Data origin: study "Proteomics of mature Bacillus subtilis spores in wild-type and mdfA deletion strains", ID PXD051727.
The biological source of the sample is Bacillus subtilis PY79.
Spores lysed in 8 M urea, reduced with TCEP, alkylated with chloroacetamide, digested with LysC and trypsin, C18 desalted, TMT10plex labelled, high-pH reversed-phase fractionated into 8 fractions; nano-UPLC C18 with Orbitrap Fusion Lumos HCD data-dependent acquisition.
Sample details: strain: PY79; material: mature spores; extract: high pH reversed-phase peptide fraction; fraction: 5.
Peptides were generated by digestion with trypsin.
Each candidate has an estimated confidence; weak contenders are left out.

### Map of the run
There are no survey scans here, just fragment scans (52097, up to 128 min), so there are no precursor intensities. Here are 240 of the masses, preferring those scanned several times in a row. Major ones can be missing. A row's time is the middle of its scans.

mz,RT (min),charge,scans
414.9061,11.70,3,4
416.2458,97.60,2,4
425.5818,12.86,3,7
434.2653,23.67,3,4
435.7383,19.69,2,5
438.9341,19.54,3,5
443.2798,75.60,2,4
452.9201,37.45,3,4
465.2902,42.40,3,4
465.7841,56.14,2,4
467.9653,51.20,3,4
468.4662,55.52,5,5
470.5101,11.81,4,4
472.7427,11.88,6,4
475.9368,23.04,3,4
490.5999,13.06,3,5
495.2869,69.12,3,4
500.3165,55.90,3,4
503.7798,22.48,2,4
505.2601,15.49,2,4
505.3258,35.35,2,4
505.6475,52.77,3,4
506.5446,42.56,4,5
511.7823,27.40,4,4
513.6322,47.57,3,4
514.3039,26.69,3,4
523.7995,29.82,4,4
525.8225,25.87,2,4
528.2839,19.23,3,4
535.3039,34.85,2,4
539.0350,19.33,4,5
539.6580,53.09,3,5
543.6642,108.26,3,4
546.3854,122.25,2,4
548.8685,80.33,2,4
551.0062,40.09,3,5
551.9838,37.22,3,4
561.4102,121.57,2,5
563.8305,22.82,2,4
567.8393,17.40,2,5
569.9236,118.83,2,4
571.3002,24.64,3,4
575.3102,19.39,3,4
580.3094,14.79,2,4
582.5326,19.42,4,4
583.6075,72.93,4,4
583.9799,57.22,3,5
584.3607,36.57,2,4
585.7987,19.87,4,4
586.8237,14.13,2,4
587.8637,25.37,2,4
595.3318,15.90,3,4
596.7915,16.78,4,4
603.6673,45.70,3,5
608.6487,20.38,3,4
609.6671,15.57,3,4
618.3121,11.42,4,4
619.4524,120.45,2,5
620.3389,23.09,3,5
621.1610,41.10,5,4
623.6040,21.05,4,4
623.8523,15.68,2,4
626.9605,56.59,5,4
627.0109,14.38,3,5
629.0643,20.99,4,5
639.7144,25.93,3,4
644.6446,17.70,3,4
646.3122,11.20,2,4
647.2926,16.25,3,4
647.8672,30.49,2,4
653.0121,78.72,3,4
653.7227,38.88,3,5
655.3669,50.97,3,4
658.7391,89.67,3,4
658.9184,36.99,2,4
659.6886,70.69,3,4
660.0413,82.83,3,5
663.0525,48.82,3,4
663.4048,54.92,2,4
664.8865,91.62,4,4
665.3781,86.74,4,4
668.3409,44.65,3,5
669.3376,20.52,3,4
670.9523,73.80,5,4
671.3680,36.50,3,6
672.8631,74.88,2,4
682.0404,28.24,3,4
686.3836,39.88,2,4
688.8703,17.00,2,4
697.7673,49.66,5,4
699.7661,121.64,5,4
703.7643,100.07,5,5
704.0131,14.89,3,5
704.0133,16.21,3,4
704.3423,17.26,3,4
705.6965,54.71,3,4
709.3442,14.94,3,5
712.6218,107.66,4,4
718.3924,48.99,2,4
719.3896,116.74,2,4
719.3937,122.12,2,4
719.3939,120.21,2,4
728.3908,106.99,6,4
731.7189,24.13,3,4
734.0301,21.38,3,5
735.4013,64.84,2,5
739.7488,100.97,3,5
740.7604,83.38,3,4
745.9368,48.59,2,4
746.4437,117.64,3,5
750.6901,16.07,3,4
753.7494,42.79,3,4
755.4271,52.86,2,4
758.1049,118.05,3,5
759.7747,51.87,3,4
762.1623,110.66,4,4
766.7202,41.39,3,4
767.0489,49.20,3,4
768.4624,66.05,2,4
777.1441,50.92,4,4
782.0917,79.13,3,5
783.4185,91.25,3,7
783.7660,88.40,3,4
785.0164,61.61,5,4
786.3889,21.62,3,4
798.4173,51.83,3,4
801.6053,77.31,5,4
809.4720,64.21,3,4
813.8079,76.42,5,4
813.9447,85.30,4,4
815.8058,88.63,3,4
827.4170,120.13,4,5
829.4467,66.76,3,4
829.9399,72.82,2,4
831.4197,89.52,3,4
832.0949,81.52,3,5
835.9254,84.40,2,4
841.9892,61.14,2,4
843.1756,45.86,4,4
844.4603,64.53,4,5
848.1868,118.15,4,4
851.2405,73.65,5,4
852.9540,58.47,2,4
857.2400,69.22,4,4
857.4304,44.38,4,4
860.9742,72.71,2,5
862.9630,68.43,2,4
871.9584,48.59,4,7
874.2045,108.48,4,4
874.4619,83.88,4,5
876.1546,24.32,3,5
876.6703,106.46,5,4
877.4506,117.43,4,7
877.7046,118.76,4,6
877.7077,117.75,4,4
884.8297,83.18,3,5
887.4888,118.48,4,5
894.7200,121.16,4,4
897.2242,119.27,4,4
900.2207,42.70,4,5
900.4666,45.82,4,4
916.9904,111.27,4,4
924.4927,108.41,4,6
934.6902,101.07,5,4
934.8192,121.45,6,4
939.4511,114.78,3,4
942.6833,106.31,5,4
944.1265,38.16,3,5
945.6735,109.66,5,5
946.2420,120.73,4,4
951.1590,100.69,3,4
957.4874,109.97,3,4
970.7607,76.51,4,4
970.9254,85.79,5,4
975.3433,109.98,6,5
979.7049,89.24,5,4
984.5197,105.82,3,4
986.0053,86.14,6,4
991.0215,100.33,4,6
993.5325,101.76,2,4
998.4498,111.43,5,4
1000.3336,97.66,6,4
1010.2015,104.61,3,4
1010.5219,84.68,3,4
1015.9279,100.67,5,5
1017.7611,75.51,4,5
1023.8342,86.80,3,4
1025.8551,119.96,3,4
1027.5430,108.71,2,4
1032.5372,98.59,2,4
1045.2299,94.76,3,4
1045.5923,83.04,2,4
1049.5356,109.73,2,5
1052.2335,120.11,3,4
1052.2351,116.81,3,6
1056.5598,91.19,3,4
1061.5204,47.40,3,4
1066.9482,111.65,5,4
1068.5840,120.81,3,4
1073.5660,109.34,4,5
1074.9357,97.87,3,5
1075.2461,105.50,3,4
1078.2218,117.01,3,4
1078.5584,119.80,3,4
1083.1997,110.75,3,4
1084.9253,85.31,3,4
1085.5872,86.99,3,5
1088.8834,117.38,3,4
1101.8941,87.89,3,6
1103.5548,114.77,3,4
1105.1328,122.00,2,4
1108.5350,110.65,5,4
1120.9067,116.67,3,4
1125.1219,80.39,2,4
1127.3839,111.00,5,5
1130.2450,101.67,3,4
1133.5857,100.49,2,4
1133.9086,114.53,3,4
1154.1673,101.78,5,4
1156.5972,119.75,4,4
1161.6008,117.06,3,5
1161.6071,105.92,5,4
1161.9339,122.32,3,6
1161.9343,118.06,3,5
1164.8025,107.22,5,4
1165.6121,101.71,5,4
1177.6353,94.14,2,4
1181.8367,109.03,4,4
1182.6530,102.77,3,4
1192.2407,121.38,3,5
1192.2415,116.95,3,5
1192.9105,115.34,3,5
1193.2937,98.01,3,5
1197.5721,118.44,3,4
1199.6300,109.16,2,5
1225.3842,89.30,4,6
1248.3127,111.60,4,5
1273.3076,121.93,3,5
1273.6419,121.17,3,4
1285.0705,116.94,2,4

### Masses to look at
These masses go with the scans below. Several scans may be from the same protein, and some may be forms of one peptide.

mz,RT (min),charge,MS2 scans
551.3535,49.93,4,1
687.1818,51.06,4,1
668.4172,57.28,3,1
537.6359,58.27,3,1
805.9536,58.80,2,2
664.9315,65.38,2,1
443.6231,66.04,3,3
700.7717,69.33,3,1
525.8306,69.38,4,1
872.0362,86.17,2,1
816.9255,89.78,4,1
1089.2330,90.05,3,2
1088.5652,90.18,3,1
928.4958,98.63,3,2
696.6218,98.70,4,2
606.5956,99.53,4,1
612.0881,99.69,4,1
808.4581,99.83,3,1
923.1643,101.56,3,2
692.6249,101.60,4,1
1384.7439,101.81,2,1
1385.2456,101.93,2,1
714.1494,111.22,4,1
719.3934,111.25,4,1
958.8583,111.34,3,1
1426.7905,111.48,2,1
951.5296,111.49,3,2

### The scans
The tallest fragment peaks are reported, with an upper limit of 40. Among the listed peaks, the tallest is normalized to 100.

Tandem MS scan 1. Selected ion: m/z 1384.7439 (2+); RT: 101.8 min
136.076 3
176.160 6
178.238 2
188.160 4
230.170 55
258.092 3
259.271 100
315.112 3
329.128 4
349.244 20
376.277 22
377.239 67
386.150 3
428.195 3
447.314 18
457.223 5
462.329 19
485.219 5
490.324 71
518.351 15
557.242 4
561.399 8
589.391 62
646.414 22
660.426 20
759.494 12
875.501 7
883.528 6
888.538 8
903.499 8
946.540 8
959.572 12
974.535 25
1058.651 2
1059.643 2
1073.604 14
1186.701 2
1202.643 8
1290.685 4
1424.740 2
Labelled peaks: 136.076: imm(Y), 230.170: intact tag, 258.092: internal-PC(cam), 315.112: internal-GPC(cam), 329.128: internal-PC(cam)A, 349.244: a1, 376.277: y1, 377.239: b1, 386.150: internal-GPC(cam)A, 428.195: internal-PC(cam)AV, 447.314: y2, 462.329: a2, 490.324: b2, 518.351: y3, 557.242: internal-PC(cam)AVE, 561.399: a3, 589.391: b3, 646.414: b4, 660.426: y5, 759.494: y6, 875.501: a6, 888.538: y7, 903.499: b6, 946.540: a7, 959.572: y8, 974.535: b7, 1058.651: y9, 1073.604: b8, 1186.701: y10, 1202.643: b9
Best match: (tmt)-FIVGPC(cam)AVESYEQVAEVAAAAK(tmt) as its M+1 isotope
Posterior probability: 0.99

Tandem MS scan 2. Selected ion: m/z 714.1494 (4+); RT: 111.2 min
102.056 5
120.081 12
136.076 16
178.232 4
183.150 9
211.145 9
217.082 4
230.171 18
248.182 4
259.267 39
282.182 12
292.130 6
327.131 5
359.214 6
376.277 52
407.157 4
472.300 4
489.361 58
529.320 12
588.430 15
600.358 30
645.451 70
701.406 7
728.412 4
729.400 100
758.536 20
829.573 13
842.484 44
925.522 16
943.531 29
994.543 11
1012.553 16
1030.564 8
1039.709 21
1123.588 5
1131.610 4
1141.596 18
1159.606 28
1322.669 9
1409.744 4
Labelled peaks: 102.056: imm(E), 120.081: imm(F), 136.076: imm(Y), 183.150: internal-PL-CO, 211.145: internal-PL, 217.082: internal-SE, 230.171: intact tag, 282.182: internal-PLA, 292.130: internal-YQ, 359.214: b1, 376.277: y1, 407.157: internal-YQD, 472.300: b2, 489.361: y2, 529.320: b3, 588.430: y3, 600.358: b4, 645.451: y4, 701.406: a5, 729.400: b5, 758.536: y5, 829.573: y6, 842.484: b6, 925.522: b7-H2O, 943.531: b7, 1012.553: b8-H2O, 1030.564: b8, 1039.709: y8, 1131.610: a9, 1141.596: b9-H2O, 1159.606: b9, 1322.669: b10
Best match: (tmt)-ELGAELTSEYQDTFPLAIGVLK(tmt) as its M+1 isotope
Posterior probability: 0.99

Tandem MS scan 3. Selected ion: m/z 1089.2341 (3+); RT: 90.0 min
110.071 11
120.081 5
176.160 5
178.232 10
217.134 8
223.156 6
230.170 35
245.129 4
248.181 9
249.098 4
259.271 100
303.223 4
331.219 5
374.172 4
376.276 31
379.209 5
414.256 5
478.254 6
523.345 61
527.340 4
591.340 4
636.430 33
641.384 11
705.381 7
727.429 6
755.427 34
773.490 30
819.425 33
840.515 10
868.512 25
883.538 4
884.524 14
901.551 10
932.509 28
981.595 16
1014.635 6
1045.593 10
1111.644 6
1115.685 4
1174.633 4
Labelled peaks: 110.071: imm(H), 120.081: imm(F), 217.134: internal-PF-CO, 230.170: intact tag, 245.129: internal-PF, 303.223: a1, 331.219: b1, 374.172: internal-PFE, 376.276: y1, 379.209: internal-IQH, 414.256: b2-CH4SO, 478.254: b2, 523.345: y2, 527.340: b3-CH4SO, 591.340: b3, 636.430: y3, 641.384: b4-CH4SO, 705.381: b4, 755.427: b5-CH4SO, 773.490: y4, 819.425: b5, 868.512: b6-CH4SO, 884.524: y5-NH3, 901.551: y5, 932.509: b6, 981.595: b7-CH4SO, 1014.635: y6, 1045.593: b7, 1115.685: y7, 1174.633: b8
Best match: (tmt)-TM(ox)LNNIIENNDGPFENSTIQHIFK(tmt) as its M+2 isotope
Posterior probability: 0.95

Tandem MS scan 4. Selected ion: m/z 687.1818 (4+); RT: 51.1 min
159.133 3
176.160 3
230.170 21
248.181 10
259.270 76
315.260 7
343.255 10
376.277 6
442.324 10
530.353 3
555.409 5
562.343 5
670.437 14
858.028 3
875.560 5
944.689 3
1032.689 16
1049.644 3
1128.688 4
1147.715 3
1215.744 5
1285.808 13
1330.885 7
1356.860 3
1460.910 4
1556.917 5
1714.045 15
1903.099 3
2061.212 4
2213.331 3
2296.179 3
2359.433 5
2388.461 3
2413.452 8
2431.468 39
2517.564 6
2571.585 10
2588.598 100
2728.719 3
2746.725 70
Labelled peaks: 230.170: intact tag, 376.277: y1, 562.343: y3, 944.689: b2, 1032.689: y5, 1147.715: y6, 1285.808: b5, 1460.910: y9, 1714.045: b9
Best match: (tmt)-K(tmt)K(tmt)PEDTIVDIK(tmt)GEK(tmt)
Posterior probability: 0.90

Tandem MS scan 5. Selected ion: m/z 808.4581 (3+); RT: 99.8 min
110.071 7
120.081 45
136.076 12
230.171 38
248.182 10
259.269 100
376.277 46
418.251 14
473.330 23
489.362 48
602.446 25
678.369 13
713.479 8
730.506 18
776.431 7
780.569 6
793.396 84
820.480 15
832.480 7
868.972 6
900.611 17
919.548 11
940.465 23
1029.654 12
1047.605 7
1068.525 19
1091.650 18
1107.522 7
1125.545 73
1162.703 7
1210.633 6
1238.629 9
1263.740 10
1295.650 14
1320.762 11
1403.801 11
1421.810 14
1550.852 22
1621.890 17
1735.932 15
Labelled peaks: 120.081: imm(F), 136.076: imm(Y), 230.171: intact tag, 376.277: y1, 418.251: b2, 489.362: y2, 602.446: y3, 678.369: b4, 713.479: y4-NH3, 730.506: y4, 793.396: b5, 900.611: y6, 940.465: b6, 1029.654: y7, 1068.525: b7, 1125.545: b8, 1210.633: a9, 1238.629: b9, 1295.650: b10
Best match: (tmt)-TSPYDFQGLGVEGLQILK(tmt)
Posterior probability: 0.99

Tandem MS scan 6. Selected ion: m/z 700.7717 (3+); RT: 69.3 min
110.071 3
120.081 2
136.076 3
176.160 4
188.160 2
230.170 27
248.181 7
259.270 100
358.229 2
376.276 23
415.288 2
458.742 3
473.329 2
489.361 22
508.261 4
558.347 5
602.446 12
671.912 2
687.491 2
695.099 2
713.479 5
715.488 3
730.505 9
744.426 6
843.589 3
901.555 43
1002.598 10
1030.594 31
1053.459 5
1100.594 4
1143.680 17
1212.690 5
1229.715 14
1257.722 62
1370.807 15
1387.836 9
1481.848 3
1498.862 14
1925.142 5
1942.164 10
Labelled peaks: 230.170: intact tag, 358.229: b1, 376.276: y1, 489.361: y2, 602.446: y3, 687.491: a2, 695.099: p-NH3+++, 713.479: y4-NH3, 715.488: b2, 730.505: y4, 843.589: y5, 901.555: b4, 1002.598: a5, 1030.594: b5, 1143.680: b6, 1257.722: b7, 1370.807: b8, 1481.848: b9-NH3, 1498.862: b9
Best match: (tmt)-QK(tmt)ADELNLQILK(tmt)
Posterior probability: 0.99

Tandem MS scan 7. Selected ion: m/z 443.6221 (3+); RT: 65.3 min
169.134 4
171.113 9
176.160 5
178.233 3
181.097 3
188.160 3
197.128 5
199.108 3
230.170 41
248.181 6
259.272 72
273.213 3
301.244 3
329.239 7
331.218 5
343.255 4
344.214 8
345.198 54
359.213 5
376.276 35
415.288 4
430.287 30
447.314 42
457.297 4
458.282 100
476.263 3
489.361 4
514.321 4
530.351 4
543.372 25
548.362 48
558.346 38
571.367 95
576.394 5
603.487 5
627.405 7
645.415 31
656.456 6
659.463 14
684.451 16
Labelled peaks: 171.113: internal-PT-CO, 181.097: internal-PT-H2O, 199.108: internal-PT, 230.170: intact tag, 345.198: b1, 376.276: y1, 430.287: a2, 447.314: y2, 458.282: b2, 530.351: y3-H2O, 543.372: a3, 548.362: y3, 571.367: b3, 627.405: y4-H2O, 645.415: y4, 656.456: a4, 684.451: b4
Best match: (tmt)-DLLLPTAK(tmt)
Posterior probability: 0.99

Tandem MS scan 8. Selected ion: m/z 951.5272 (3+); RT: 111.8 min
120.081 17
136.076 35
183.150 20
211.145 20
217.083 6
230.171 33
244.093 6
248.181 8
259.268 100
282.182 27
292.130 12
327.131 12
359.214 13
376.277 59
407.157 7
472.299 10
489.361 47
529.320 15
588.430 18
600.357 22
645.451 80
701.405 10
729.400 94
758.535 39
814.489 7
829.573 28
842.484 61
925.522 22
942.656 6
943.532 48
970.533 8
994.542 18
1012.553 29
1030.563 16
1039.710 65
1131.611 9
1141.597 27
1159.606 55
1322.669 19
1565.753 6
Labelled peaks: 120.081: imm(F), 136.076: imm(Y), 183.150: internal-PL-CO, 211.145: internal-PL, 217.083: internal-SE, 230.171: intact tag, 244.093: internal-QD, 282.182: internal-PLA, 292.130: internal-YQ, 359.214: b1, 376.277: y1, 407.157: internal-YQD, 472.299: b2, 489.361: y2, 529.320: b3, 588.430: y3, 600.357: b4, 645.451: y4, 701.405: a5, 729.400: b5, 758.535: y5, 814.489: a6, 829.573: y6, 842.484: b6, 925.522: b7-H2O, 942.656: y7, 943.532: b7, 1012.553: b8-H2O, 1030.563: b8, 1039.710: y8, 1131.611: a9, 1141.597: b9-H2O, 1159.606: b9, 1322.669: b10, 1565.753: b12
Best match: (tmt)-ELGAELTSEYQDTFPLAIGVLK(tmt)
Posterior probability: 0.99

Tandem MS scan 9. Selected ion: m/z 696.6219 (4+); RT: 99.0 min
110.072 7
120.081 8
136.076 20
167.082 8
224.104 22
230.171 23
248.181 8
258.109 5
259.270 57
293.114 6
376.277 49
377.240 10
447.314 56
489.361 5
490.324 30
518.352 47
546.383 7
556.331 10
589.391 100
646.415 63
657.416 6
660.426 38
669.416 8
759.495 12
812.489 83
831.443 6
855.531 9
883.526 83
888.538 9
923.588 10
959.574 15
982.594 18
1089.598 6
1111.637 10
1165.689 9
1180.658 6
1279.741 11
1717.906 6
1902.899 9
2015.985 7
Labelled peaks: 120.081: imm(F), 136.076: imm(Y), 230.171: intact tag, 258.109: internal-EQ, 293.114: internal-YE, 376.277: y1, 377.240: b1, 447.314: y2, 490.324: b2, 518.352: y3, 589.391: b3, 646.415: b4, 660.426: y5, 759.495: y6, 888.538: y7, 959.574: y8, 1089.598: b8
Best match: (tmt)-FIVGP(ox)C(cam)AVESYEQVAEVAAAAK(tmt)
Posterior probability: 0.70

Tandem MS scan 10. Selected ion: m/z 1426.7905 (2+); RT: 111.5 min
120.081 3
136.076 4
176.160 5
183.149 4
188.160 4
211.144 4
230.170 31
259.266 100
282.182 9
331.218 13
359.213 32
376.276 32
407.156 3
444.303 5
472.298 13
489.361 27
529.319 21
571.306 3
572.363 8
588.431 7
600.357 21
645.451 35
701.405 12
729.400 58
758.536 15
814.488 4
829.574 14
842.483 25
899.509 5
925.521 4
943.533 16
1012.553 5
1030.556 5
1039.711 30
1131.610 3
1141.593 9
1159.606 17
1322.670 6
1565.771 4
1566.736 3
Same neutral mass as scan 8, in a different charge state and at about the same time. Shared peaks include scan 8's b12, y1, y2, y3, y4, y5, y6 and y8.
Labelled peaks: 120.081: imm(F), 136.076: imm(Y), 183.149: internal-PL-CO, 211.144: internal-PL, 230.170: intact tag, 282.182: internal-PLA, 331.218: a1, 359.213: b1, 376.276: y1, 407.156: internal-YQD, 444.303: a2, 472.298: b2, 489.361: y2, 529.319: b3, 572.363: a4, 588.431: y3, 600.357: b4, 645.451: y4, 701.405: a5, 729.400: b5, 758.536: y5, 814.488: a6, 829.574: y6, 842.483: b6, 925.521: b7-H2O, 943.533: b7, 1012.553: b8-H2O, 1030.556: b8, 1039.711: y8, 1131.610: a9, 1141.593: b9-H2O, 1159.606: b9, 1322.670: b10, 1565.771: b12
Best match: (tmt)-ELGAELTSEYQDTFPLAIGVLK(tmt)
Posterior probability: 0.99

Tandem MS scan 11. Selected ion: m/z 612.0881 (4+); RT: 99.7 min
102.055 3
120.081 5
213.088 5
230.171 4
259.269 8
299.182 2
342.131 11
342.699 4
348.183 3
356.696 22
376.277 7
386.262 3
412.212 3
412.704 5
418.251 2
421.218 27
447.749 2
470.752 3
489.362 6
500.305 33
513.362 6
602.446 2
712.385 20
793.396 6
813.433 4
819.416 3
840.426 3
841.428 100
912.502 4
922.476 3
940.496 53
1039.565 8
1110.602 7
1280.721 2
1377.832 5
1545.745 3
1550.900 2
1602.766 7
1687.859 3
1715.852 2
Labelled peaks: 120.081: imm(F), 230.171: intact tag, 376.277: y1, 418.251: b2, 489.362: y2, 602.446: y3, 793.396: b5, 1377.832: y11, 1545.745: b12, 1602.766: b13, 1687.859: a14, 1715.852: b14
Best match: (tmt)-TSPYDFQGLGVEGLQILK(tmt) and a sodium ion in place of a proton (+21.982 Da), position not fixed by the fragments
Posterior probability: 0.40

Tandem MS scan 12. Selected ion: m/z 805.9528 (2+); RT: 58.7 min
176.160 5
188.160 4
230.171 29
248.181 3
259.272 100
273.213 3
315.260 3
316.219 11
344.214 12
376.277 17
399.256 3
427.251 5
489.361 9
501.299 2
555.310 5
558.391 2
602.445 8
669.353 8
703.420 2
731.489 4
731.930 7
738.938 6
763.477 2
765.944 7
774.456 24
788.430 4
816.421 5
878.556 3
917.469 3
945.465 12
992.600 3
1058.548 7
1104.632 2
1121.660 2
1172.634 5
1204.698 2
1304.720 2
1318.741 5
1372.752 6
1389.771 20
Labelled peaks: 230.171: intact tag, 316.219: a1, 344.214: b1, 376.277: y1, 427.251: b2-CH4SO, 489.361: y2, 555.310: b3-CH4SO, 602.445: y3, 669.353: b4-CH4SO, 731.489: y4, 816.421: b5-CH4SO, 878.556: y5, 945.465: b6-CH4SO, 992.600: y6, 1058.548: b7-CH4SO
Best match: (tmt)-NM(ox)QNFELLK(tmt)
Posterior probability: 0.99

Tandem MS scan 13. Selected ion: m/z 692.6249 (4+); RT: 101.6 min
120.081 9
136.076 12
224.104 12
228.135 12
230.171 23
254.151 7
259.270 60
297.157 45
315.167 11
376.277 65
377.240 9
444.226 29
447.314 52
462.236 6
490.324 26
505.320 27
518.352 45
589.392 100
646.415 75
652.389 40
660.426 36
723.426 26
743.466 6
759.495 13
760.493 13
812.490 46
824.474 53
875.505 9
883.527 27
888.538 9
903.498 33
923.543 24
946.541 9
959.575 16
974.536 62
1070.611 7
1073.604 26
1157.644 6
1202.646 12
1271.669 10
Labelled peaks: 120.081: imm(F), 136.076: imm(Y), 228.135: internal-QV, 230.171: intact tag, 254.151: internal-VGP, 376.277: y1, 377.240: b1, 447.314: y2, 490.324: b2, 518.352: y3, 589.392: b3, 646.415: b4, 660.426: y5, 743.466: b5, 759.495: y6, 875.505: a6, 888.538: y7, 903.498: b6, 946.541: a7, 959.575: y8, 974.536: b7, 1073.604: b8, 1202.646: b9, 1271.669: b10-H2O
Best match: (tmt)-FIVGPC(cam)AVESYEQVAEVAAAAK(tmt)
Posterior probability: 0.99

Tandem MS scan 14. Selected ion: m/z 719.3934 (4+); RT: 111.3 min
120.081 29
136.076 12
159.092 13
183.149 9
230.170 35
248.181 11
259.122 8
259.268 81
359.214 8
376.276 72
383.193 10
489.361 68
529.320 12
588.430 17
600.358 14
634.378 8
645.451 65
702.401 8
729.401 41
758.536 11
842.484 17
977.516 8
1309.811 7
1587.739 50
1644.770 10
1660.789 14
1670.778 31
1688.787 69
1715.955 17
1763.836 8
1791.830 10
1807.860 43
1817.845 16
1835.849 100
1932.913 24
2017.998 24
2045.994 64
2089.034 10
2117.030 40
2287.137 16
Compared with scan 10, this peptide measures about 21.98 Da heavier. Shared peaks include scan 10's b4, b5, b6, y1, y2, y3, y4 and y5. Moved by the same mass: scan 10's b12 to 1587.739.
Labelled peaks: 120.081: imm(F), 136.076: imm(Y), 230.170: intact tag, 359.214: b1, 376.276: y1, 489.361: y2, 529.320: b3, 588.430: y3, 600.358: b4, 645.451: y4, 729.401: b5, 758.536: y5, 842.484: b6, 1587.739: b12, 1660.789: a13, 1670.778: b13-H2O, 1688.787: b13, 1715.955: y13, 1807.860: a14, 1817.845: b14-H2O, 1835.849: b14, 1932.913: b15, 2017.998: a16, 2045.994: b16, 2089.034: a17, 2117.030: b17, 2287.137: b19
Best match: (tmt)-ELGAELTSEYQDTFPLAIGVLK(tmt) plus a sodium ion in place of a proton (+21.982 Da), site not determined
Posterior probability: 0.90

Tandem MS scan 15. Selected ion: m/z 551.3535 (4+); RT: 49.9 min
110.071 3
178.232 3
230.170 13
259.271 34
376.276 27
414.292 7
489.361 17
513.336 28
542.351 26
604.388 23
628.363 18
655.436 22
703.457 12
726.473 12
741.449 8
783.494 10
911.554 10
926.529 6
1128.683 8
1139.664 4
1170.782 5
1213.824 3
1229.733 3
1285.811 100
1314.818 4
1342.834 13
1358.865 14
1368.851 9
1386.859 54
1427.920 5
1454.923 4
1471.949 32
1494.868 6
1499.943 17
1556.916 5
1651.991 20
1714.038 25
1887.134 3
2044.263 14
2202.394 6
Compared with scan 4, the neutral mass is about 543.31 Da lighter. Recurring here: scan 4's b5, b9 and y1. Shifted by that mass: scan 4's y6 to 604.388 (y3 here).
Labelled peaks: 230.170: intact tag, 376.276: y1, 489.361: y2, 604.388: y3, 703.457: y4, 1170.782: b4, 1285.811: b5, 1358.865: a6, 1368.851: b6-H2O, 1386.859: b6, 1471.949: a7, 1499.943: b7, 1714.038: b9, 2202.394: p
Best match: (tmt)-K(tmt)K(tmt)PEDTIVDIK(tmt)
Posterior probability: 0.99
Probable co-eluting peptide: (tmt)-AIQLAGQIDHK(tmt), charge 3, m/z 551.33; its peaks: 414.292: b2, 513.336: y2, 542.351: b3, 628.363: y3, 655.436: b4, 726.473: b5, 741.449: y4, 783.494: b6, 911.554: b7, 926.529: y6, 1139.664: b9

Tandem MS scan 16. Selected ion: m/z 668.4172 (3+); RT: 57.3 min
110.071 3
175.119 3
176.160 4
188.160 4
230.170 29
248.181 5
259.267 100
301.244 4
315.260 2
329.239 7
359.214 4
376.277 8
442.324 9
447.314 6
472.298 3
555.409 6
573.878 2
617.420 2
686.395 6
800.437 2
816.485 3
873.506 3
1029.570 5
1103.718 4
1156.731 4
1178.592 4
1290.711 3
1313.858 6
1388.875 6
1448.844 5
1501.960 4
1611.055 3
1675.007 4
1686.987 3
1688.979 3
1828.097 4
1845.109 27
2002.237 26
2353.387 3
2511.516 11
Labelled peaks: 230.170: intact tag, 301.244: a1, 329.239: b1, 376.277: y1, 442.324: b2, 555.409: b3, 1029.570: b7, 1103.718: y5, 1448.844: y8, 1675.007: y10
Best match: (tmt)-VLISEEEIQK(tmt)K(tmt)
Posterior probability: 0.90
Probable co-eluting peptide: (tmt)-ELVDNTPK(tmt)PLK(tmt)EGIAK(tmt), charge 4, m/z 667.92; its peaks: 447.314: y2, 472.298: b2, 617.420: y4, 686.395: b4, 800.437: b5, 1313.858: y8

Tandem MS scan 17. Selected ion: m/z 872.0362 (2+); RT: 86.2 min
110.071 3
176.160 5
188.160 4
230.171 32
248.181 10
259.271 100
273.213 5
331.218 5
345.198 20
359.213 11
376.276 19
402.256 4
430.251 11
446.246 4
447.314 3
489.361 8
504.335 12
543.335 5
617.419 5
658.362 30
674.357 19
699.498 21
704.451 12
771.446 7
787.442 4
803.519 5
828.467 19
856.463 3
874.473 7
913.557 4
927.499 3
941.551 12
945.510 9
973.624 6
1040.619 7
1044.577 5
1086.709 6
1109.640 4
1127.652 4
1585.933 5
Labelled peaks: 230.171: intact tag, 345.198: b1, 376.276: y1, 446.246: b2, 489.361: y2, 674.357: b4, 699.498: y4, 787.442: b5, 856.463: b6-H2O, 874.473: b6, 927.499: b7-H2O, 945.510: b7, 1044.577: b8
Best match: (tmt)-N(deam)TLDISAVPILK(tmt)
Posterior probability: 0.99

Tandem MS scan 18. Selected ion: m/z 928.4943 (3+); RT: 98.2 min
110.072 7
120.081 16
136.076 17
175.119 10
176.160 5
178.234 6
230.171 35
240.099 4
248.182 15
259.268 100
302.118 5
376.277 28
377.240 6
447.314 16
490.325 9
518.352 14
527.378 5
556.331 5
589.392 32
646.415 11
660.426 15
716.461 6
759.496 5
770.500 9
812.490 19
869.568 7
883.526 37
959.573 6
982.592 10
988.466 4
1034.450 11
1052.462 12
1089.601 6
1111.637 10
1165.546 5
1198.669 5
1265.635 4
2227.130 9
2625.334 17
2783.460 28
Against scan 13, this peptide measures about 15.99 Da heavier. Recurring here: scan 13's b3, b4, y1, y2, y3, y5, y6 and y8. Shifted by that mass: scan 13's b8 to 1089.601.
Labelled peaks: 120.081: imm(F), 136.076: imm(Y), 230.171: intact tag, 376.277: y1, 377.240: b1, 447.314: y2, 490.325: b2, 518.352: y3, 589.392: b3, 646.415: b4, 660.426: y5, 759.496: y6, 959.573: y8, 1089.601: b8
Best match: (tmt)-FIVGP(ox)C(cam)AVESYEQVAEVAAAAK(tmt)
Posterior probability: 0.70

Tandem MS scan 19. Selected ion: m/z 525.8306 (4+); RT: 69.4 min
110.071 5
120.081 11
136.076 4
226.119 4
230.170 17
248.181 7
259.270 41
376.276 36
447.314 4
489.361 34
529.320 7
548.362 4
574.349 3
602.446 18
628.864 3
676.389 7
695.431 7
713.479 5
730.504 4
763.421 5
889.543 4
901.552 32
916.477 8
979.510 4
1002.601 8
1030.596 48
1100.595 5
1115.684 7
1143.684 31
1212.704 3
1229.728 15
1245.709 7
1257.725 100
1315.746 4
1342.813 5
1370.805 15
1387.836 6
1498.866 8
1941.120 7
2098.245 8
Same neutral mass as scan 6, in a different charge state and at about the same time. The peaks in common include that scan's b6, b7, b8, b9, y1, y2, y3 and y4.
Labelled peaks: 230.170: intact tag, 376.276: y1, 489.361: y2, 602.446: y3, 713.479: y4-NH3, 730.504: y4, 901.552: b4, 1002.601: a5, 1030.596: b5, 1115.684: a6, 1143.684: b6, 1229.728: a7, 1257.725: b7, 1342.813: a8, 1370.805: b8, 1498.866: b9
Best match: (tmt)-QK(tmt)ADELNLQILK(tmt)
Posterior probability: 0.99

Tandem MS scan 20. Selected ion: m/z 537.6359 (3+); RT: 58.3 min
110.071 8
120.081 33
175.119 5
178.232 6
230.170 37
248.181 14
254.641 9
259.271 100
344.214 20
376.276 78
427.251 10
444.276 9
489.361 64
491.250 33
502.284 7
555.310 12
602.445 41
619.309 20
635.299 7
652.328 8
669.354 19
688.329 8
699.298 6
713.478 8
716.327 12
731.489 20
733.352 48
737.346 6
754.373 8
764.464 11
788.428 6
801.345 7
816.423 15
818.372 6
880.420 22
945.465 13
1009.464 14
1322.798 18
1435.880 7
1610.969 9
The same neutral mass as scan 12, at another charge and at about the same time. Recurring here: scan 12's b1, y1, y2, y3 and y4.
Labelled peaks: 120.081: imm(F), 230.170: intact tag, 344.214: b1, 376.276: y1, 427.251: b2-CH4SO, 489.361: y2, 491.250: b2, 555.310: b3-CH4SO, 602.445: y3, 619.309: b3, 669.354: b4-CH4SO, 713.478: y4-H2O, 716.327: b4-NH3, 731.489: y4, 733.352: b4, 816.423: b5-CH4SO, 880.420: b5, 945.465: b6-CH4SO, 1009.464: b6
Best match: (tmt)-NM(ox)QNFELLK(tmt)
Posterior probability: 0.99

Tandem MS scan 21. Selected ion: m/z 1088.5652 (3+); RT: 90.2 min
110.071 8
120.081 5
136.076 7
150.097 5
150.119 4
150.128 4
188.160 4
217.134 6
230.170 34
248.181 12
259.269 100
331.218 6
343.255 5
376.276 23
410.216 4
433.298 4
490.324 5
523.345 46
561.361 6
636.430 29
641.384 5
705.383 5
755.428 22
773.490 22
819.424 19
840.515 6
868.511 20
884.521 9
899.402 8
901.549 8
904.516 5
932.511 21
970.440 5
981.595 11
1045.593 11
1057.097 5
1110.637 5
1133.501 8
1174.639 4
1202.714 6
Labelled peaks: 110.071: imm(H), 120.081: imm(F), 230.170: intact tag, 331.218: b1, 376.276: y1, 523.345: y2, 636.430: y3, 641.384: b4-CH4SO, 705.383: b4, 755.428: b5-CH4SO, 773.490: y4, 819.424: b5, 868.511: b6-CH4SO, 884.521: y5-NH3, 901.549: y5, 904.516: a6, 932.511: b6, 981.595: b7-CH4SO, 1045.593: b7, 1110.637: b8-CH4SO, 1174.639: b8, 1202.714: y8
Best match: (tmt)-TM(ox)LNNIIENNDGPFENSTIQHIFK(tmt)
Posterior probability: 0.99

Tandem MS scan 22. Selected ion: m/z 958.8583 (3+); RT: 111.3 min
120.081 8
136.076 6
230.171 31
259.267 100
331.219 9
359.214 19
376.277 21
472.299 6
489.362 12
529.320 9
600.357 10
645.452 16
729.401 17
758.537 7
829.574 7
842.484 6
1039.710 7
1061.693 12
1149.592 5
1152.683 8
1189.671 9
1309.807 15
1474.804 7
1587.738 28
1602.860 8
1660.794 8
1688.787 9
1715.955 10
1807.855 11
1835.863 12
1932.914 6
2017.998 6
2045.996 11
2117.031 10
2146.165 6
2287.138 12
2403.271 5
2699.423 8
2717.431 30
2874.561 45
The same neutral mass as scan 14, at another charge and at about the same time. The peaks in common include that scan's b16, b17, b19, y1, y2, y4, y5 and y13.
Labelled peaks: 120.081: imm(F), 136.076: imm(Y), 230.171: intact tag, 331.219: a1, 359.214: b1, 376.277: y1, 472.299: b2, 489.362: y2, 529.320: b3, 600.357: b4, 645.452: y4, 729.401: b5, 758.537: y5, 829.574: y6, 842.484: b6, 1039.710: y8, 1587.738: b12, 1660.794: a13, 1688.787: b13, 1715.955: y13, 1807.855: a14, 1835.863: b14, 1932.914: b15, 2017.998: a16, 2045.996: b16, 2117.031: b17, 2146.165: y17, 2287.138: b19, 2403.271: y20, 2874.561: p
Best match: (tmt)-ELGAELTSEYQDTFPLAIGVLK(tmt) plus a sodium ion in place of a proton (+21.982 Da), site not determined
Posterior probability: 0.90

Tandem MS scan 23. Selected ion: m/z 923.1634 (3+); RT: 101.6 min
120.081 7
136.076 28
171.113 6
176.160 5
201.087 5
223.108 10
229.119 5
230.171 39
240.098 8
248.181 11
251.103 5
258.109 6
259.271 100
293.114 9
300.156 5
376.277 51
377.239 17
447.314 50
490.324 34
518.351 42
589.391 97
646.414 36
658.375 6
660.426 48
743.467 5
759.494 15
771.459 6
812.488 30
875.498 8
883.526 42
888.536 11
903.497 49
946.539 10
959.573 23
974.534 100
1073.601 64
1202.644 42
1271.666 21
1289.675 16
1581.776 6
The same neutral mass as scan 13, in a different charge state and at about the same time. Shared peaks include that scan's b9, y1, y2, y3, y5, y6, y7 and y8.
Labelled peaks: 120.081: imm(F), 136.076: imm(Y), 171.113: internal-AV, 201.087: internal-AE, 223.108: internal-SY-CO, 229.119: internal-VE, 230.171: intact tag, 240.098: internal-EQ-H2O, 251.103: internal-SY, 258.109: internal-EQ, 293.114: internal-YE, 300.156: internal-AVE, 376.277: y1, 377.239: b1, 447.314: y2, 490.324: b2, 518.351: y3, 589.391: b3, 646.414: b4, 658.375: y11++, 660.426: y5, 743.467: b5, 759.494: y6, 875.498: a6, 888.536: y7, 903.497: b6, 946.539: a7, 959.573: y8, 974.534: b7, 1073.601: b8, 1202.644: b9, 1271.666: b10-H2O, 1289.675: b10, 1581.776: b12
Best match: (tmt)-FIVGPC(cam)AVESYEQVAEVAAAAK(tmt)
Posterior probability: 0.99

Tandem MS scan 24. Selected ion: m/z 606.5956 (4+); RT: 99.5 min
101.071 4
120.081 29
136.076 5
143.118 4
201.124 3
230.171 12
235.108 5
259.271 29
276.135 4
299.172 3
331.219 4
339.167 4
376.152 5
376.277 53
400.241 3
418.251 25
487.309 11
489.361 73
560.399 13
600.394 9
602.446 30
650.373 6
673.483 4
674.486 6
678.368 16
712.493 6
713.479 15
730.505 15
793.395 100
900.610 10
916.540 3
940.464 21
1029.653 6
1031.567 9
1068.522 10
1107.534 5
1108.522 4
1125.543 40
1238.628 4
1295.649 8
Same neutral mass as scan 5, in a different charge state and at about the same time. Shared peaks include that scan's b9, b10, y1, y2, y3, y4, y6 and y7.
Labelled peaks: 101.071: imm(Q), 120.081: imm(F), 136.076: imm(Y), 230.171: intact tag, 276.135: internal-FQ, 299.172: internal-QGL, 331.219: b1, 376.152: internal-PYD, 376.277: y1, 400.241: b2-H2O, 418.251: b2, 487.309: a3, 489.361: y2, 602.446: y3, 650.373: a4, 678.368: b4, 712.493: y4-H2O, 713.479: y4-NH3, 730.505: y4, 793.395: b5, 900.610: y6, 940.464: b6, 1029.653: y7, 1068.522: b7, 1107.534: b8-H2O, 1108.522: b8-NH3, 1125.543: b8, 1238.628: b9, 1295.649: b10
Best match: (tmt)-TSPYDFQGLGVEGLQILK(tmt)
Posterior probability: 0.99

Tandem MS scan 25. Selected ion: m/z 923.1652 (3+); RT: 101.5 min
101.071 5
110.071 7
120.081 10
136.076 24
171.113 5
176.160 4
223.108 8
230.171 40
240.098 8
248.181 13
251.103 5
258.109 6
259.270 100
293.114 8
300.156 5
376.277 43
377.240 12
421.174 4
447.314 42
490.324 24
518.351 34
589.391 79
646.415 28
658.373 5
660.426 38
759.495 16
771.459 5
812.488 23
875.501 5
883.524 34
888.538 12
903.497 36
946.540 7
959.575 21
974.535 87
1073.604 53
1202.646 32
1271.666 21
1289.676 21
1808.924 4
The same neutral mass as scan 13, at another charge and at about the same time. Shared peaks include scan 13's b9, y1, y2, y3, y5, y6, y7 and y8.
Labelled peaks: 101.071: imm(Q), 120.081: imm(F), 136.076: imm(Y), 171.113: internal-AV, 223.108: internal-SY-CO, 230.171: intact tag, 240.098: internal-EQ-H2O, 251.103: internal-SY, 258.109: internal-EQ, 293.114: internal-YE, 300.156: internal-AVE, 376.277: y1, 377.240: b1, 421.174: internal-YEQ, 447.314: y2, 490.324: b2, 518.351: y3, 589.391: b3, 646.415: b4, 658.373: y11++, 660.426: y5, 759.495: y6, 875.501: a6, 888.538: y7, 903.497: b6, 946.540: a7, 959.575: y8, 974.535: b7, 1073.604: b8, 1202.646: b9, 1271.666: b10-H2O, 1289.676: b10, 1808.924: b14
Best match: (tmt)-FIVGPC(cam)AVESYEQVAEVAAAAK(tmt)
Posterior probability: 0.99

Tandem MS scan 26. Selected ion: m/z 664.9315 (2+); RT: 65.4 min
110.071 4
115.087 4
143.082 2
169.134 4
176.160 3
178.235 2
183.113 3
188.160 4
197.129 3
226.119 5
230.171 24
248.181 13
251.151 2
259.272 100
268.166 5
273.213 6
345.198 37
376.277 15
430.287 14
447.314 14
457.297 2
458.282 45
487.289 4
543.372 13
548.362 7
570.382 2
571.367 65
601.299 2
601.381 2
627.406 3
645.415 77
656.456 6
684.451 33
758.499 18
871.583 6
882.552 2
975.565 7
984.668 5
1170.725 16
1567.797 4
Same neutral mass as scan 7, at another charge and at about the same time. Recurring here: scan 7's b1, b2, b3, b4, y1, y2, y3 and y4.
Labelled peaks: 230.171: intact tag, 345.198: b1, 376.277: y1, 430.287: a2, 447.314: y2, 458.282: b2, 543.372: a3, 548.362: y3, 571.367: b3, 627.406: y4-H2O, 645.415: y4, 656.456: a4, 684.451: b4, 758.499: y5, 871.583: y6, 882.552: b6, 984.668: y7
Best match: (tmt)-DLLLPTAK(tmt)
Posterior probability: 0.99

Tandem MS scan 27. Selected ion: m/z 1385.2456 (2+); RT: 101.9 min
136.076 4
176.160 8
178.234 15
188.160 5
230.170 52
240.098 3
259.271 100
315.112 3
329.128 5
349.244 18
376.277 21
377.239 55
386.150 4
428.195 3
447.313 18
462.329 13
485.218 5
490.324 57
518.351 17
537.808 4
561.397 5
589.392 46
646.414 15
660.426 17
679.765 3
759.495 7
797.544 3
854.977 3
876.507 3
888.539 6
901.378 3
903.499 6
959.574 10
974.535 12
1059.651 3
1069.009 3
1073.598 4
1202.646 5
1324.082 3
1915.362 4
Labelled peaks: 136.076: imm(Y), 230.170: intact tag, 315.112: internal-GPC(cam), 329.128: internal-PC(cam)A, 349.244: a1, 376.277: y1, 377.239: b1, 386.150: internal-GPC(cam)A, 428.195: internal-PC(cam)AV, 447.313: y2, 462.329: a2, 490.324: b2, 518.351: y3, 561.397: a3, 589.392: b3, 646.414: b4, 660.426: y5, 759.495: y6, 888.539: y7, 903.499: b6, 959.574: y8, 974.535: b7, 1073.598: b8, 1202.646: b9
Best match: (tmt)-FIVGPC(cam)AVESYEQVAEVAAAAK(tmt) as its M+2 isotope
Posterior probability: 0.98

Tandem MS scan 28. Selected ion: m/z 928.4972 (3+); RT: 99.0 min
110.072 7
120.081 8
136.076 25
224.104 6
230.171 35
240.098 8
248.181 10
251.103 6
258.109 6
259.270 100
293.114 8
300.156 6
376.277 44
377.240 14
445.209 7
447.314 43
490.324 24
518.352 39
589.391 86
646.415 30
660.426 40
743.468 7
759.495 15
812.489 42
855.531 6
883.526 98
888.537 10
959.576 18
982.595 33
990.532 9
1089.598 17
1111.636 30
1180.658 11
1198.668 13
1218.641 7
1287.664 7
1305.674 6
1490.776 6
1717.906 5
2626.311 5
Relative to scan 25, the neutral mass is about 16.00 Da heavier. The peaks in common include that scan's b4, y1, y2, y3, y5, y6, y7 and y8. Shifted by that mass: scan 25's b7 to 990.532, b8 to 1089.598, b9 to 1218.641, b10 to 1305.674.
Labelled peaks: 120.081: imm(F), 136.076: imm(Y), 230.171: intact tag, 240.098: internal-EQ-H2O, 251.103: internal-SY, 258.109: internal-EQ, 293.114: internal-YE, 300.156: internal-AVE, 376.277: y1, 377.240: b1, 447.314: y2, 490.324: b2, 518.352: y3, 589.391: b3, 646.415: b4, 660.426: y5, 759.495: y6, 888.537: y7, 959.576: y8, 990.532: b7, 1089.598: b8, 1218.641: b9, 1287.664: b10-H2O, 1305.674: b10
Best match: (tmt)-FIVGP(ox)C(cam)AVESYEQVAEVAAAAK(tmt)
Posterior probability: 0.55

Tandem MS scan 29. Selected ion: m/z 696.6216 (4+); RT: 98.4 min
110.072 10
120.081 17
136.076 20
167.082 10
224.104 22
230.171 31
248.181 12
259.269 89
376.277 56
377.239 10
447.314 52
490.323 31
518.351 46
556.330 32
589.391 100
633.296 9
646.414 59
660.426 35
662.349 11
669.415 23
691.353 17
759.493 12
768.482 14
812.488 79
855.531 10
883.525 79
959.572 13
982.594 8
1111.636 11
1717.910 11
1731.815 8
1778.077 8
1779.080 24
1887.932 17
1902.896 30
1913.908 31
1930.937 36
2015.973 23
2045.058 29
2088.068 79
Labelled peaks: 120.081: imm(F), 136.076: imm(Y), 230.171: intact tag, 376.277: y1, 377.239: b1, 447.314: y2, 490.323: b2, 518.351: y3, 589.391: b3, 646.414: b4, 660.426: y5, 759.493: y6, 959.572: y8
Best match: (tmt)-FIVGP(ox)C(cam)AVESYEQVAEVAAAAK(tmt)
Posterior probability: 0.35

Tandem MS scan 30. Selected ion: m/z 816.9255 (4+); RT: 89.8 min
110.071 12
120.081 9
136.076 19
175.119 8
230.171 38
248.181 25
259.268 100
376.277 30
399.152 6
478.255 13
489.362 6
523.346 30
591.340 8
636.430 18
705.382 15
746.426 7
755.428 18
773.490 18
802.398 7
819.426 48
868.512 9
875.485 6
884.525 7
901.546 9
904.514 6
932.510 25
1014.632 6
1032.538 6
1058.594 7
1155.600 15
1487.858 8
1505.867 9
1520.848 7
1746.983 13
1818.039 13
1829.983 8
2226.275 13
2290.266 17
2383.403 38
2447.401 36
Labelled peaks: 110.071: imm(H), 120.081: imm(F), 230.171: intact tag, 376.277: y1, 478.255: b2, 523.346: y2, 591.340: b3, 636.430: y3, 705.382: b4, 755.428: b5-CH4SO, 773.490: y4, 802.398: b5-NH3, 819.426: b5, 868.512: b6-CH4SO, 884.525: y5-NH3, 901.546: y5, 904.514: a6, 932.510: b6, 1014.632: y6
Best match: (tmt)-TM(ox)LNNIIENNDGPFENSTIQHIFK(tmt) as its M+1 isotope
Posterior probability: 0.80

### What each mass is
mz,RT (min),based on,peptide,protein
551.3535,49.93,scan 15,(tmt)-K(tmt)K(tmt)PEDTIVDIK(tmt),aroA
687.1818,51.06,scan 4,(tmt)-K(tmt)K(tmt)PEDTIVDIK(tmt)GEK(tmt),aroA
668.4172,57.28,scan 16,(tmt)-VLISEEEIQK(tmt)K(tmt),hprT
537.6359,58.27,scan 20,(tmt)-NM(ox)QNFELLK(tmt),aroA
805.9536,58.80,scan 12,(tmt)-NM(ox)QNFELLK(tmt),aroA
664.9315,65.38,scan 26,(tmt)-DLLLPTAK(tmt),aroA
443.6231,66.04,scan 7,(tmt)-DLLLPTAK(tmt),aroA
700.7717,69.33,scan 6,(tmt)-QK(tmt)ADELNLQILK(tmt),aroA
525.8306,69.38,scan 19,(tmt)-QK(tmt)ADELNLQILK(tmt),aroA
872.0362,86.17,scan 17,(tmt)-N(deam)TLDISAVPILK(tmt),aroA
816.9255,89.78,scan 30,(tmt)-TM(ox)LNNIIENNDGPFENSTIQHIFK(tmt) as its M+1 isotope (uncertain),"aroA, if the peptide is right"
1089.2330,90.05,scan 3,(tmt)-TM(ox)LNNIIENNDGPFENSTIQHIFK(tmt) as its M+2 isotope,aroA
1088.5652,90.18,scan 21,(tmt)-TM(ox)LNNIIENNDGPFENSTIQHIFK(tmt),aroA
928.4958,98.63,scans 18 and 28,(tmt)-FIVGP(ox)C(cam)AVESYEQVAEVAAAAK(tmt) (uncertain),"aroA, if the peptide is right"
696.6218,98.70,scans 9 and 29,(tmt)-FIVGP(ox)C(cam)AVESYEQVAEVAAAAK(tmt) (uncertain),"aroA, if the peptide is right"
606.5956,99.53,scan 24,(tmt)-TSPYDFQGLGVEGLQILK(tmt),aroA
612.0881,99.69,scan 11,"(tmt)-TSPYDFQGLGVEGLQILK(tmt) and a sodium ion in place of a proton (+21.982 Da), position not fixed by the fragments (only a guess)","aroA, if the peptide is right"
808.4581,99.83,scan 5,(tmt)-TSPYDFQGLGVEGLQILK(tmt),aroA
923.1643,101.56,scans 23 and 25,(tmt)-FIVGPC(cam)AVESYEQVAEVAAAAK(tmt),aroA
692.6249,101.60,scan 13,(tmt)-FIVGPC(cam)AVESYEQVAEVAAAAK(tmt),aroA
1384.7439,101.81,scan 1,(tmt)-FIVGPC(cam)AVESYEQVAEVAAAAK(tmt) as its M+1 isotope,aroA
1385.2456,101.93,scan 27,(tmt)-FIVGPC(cam)AVESYEQVAEVAAAAK(tmt) as its M+2 isotope,aroA
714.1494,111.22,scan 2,(tmt)-ELGAELTSEYQDTFPLAIGVLK(tmt) as its M+1 isotope,hprT
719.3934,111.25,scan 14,"(tmt)-ELGAELTSEYQDTFPLAIGVLK(tmt), carrying a sodium ion in place of a proton (+21.982 Da) at an undetermined site",hprT
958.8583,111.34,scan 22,"(tmt)-ELGAELTSEYQDTFPLAIGVLK(tmt), carrying a sodium ion in place of a proton (+21.982 Da) at an undetermined site",hprT
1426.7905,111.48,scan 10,(tmt)-ELGAELTSEYQDTFPLAIGVLK(tmt),hprT
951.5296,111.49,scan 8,(tmt)-ELGAELTSEYQDTFPLAIGVLK(tmt),hprT

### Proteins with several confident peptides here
- Scans 1, 3, 4, 5, 6, 7, 12, 13, 15, 17, 19, 20, 21, 23, 24, 25, 26 and 27: 9 peptides of Protein AroA(G) (aroA, P39912). These scans cover residues 11-22, 53-76, 100-113, 121-142, 158-175, 211-219, 272-283 and 302-309 of its 358 residues. Scans 9, 11, 18, 28, 29 and 30 may belong here too.
- Scans 2, 8, 10, 14, 16 and 22: 2 peptides of Hypoxanthine-guanine phosphoribosyltransferase (hprT, P37472). These scans cover residues 9-19 and 22-43 of its 180 residues.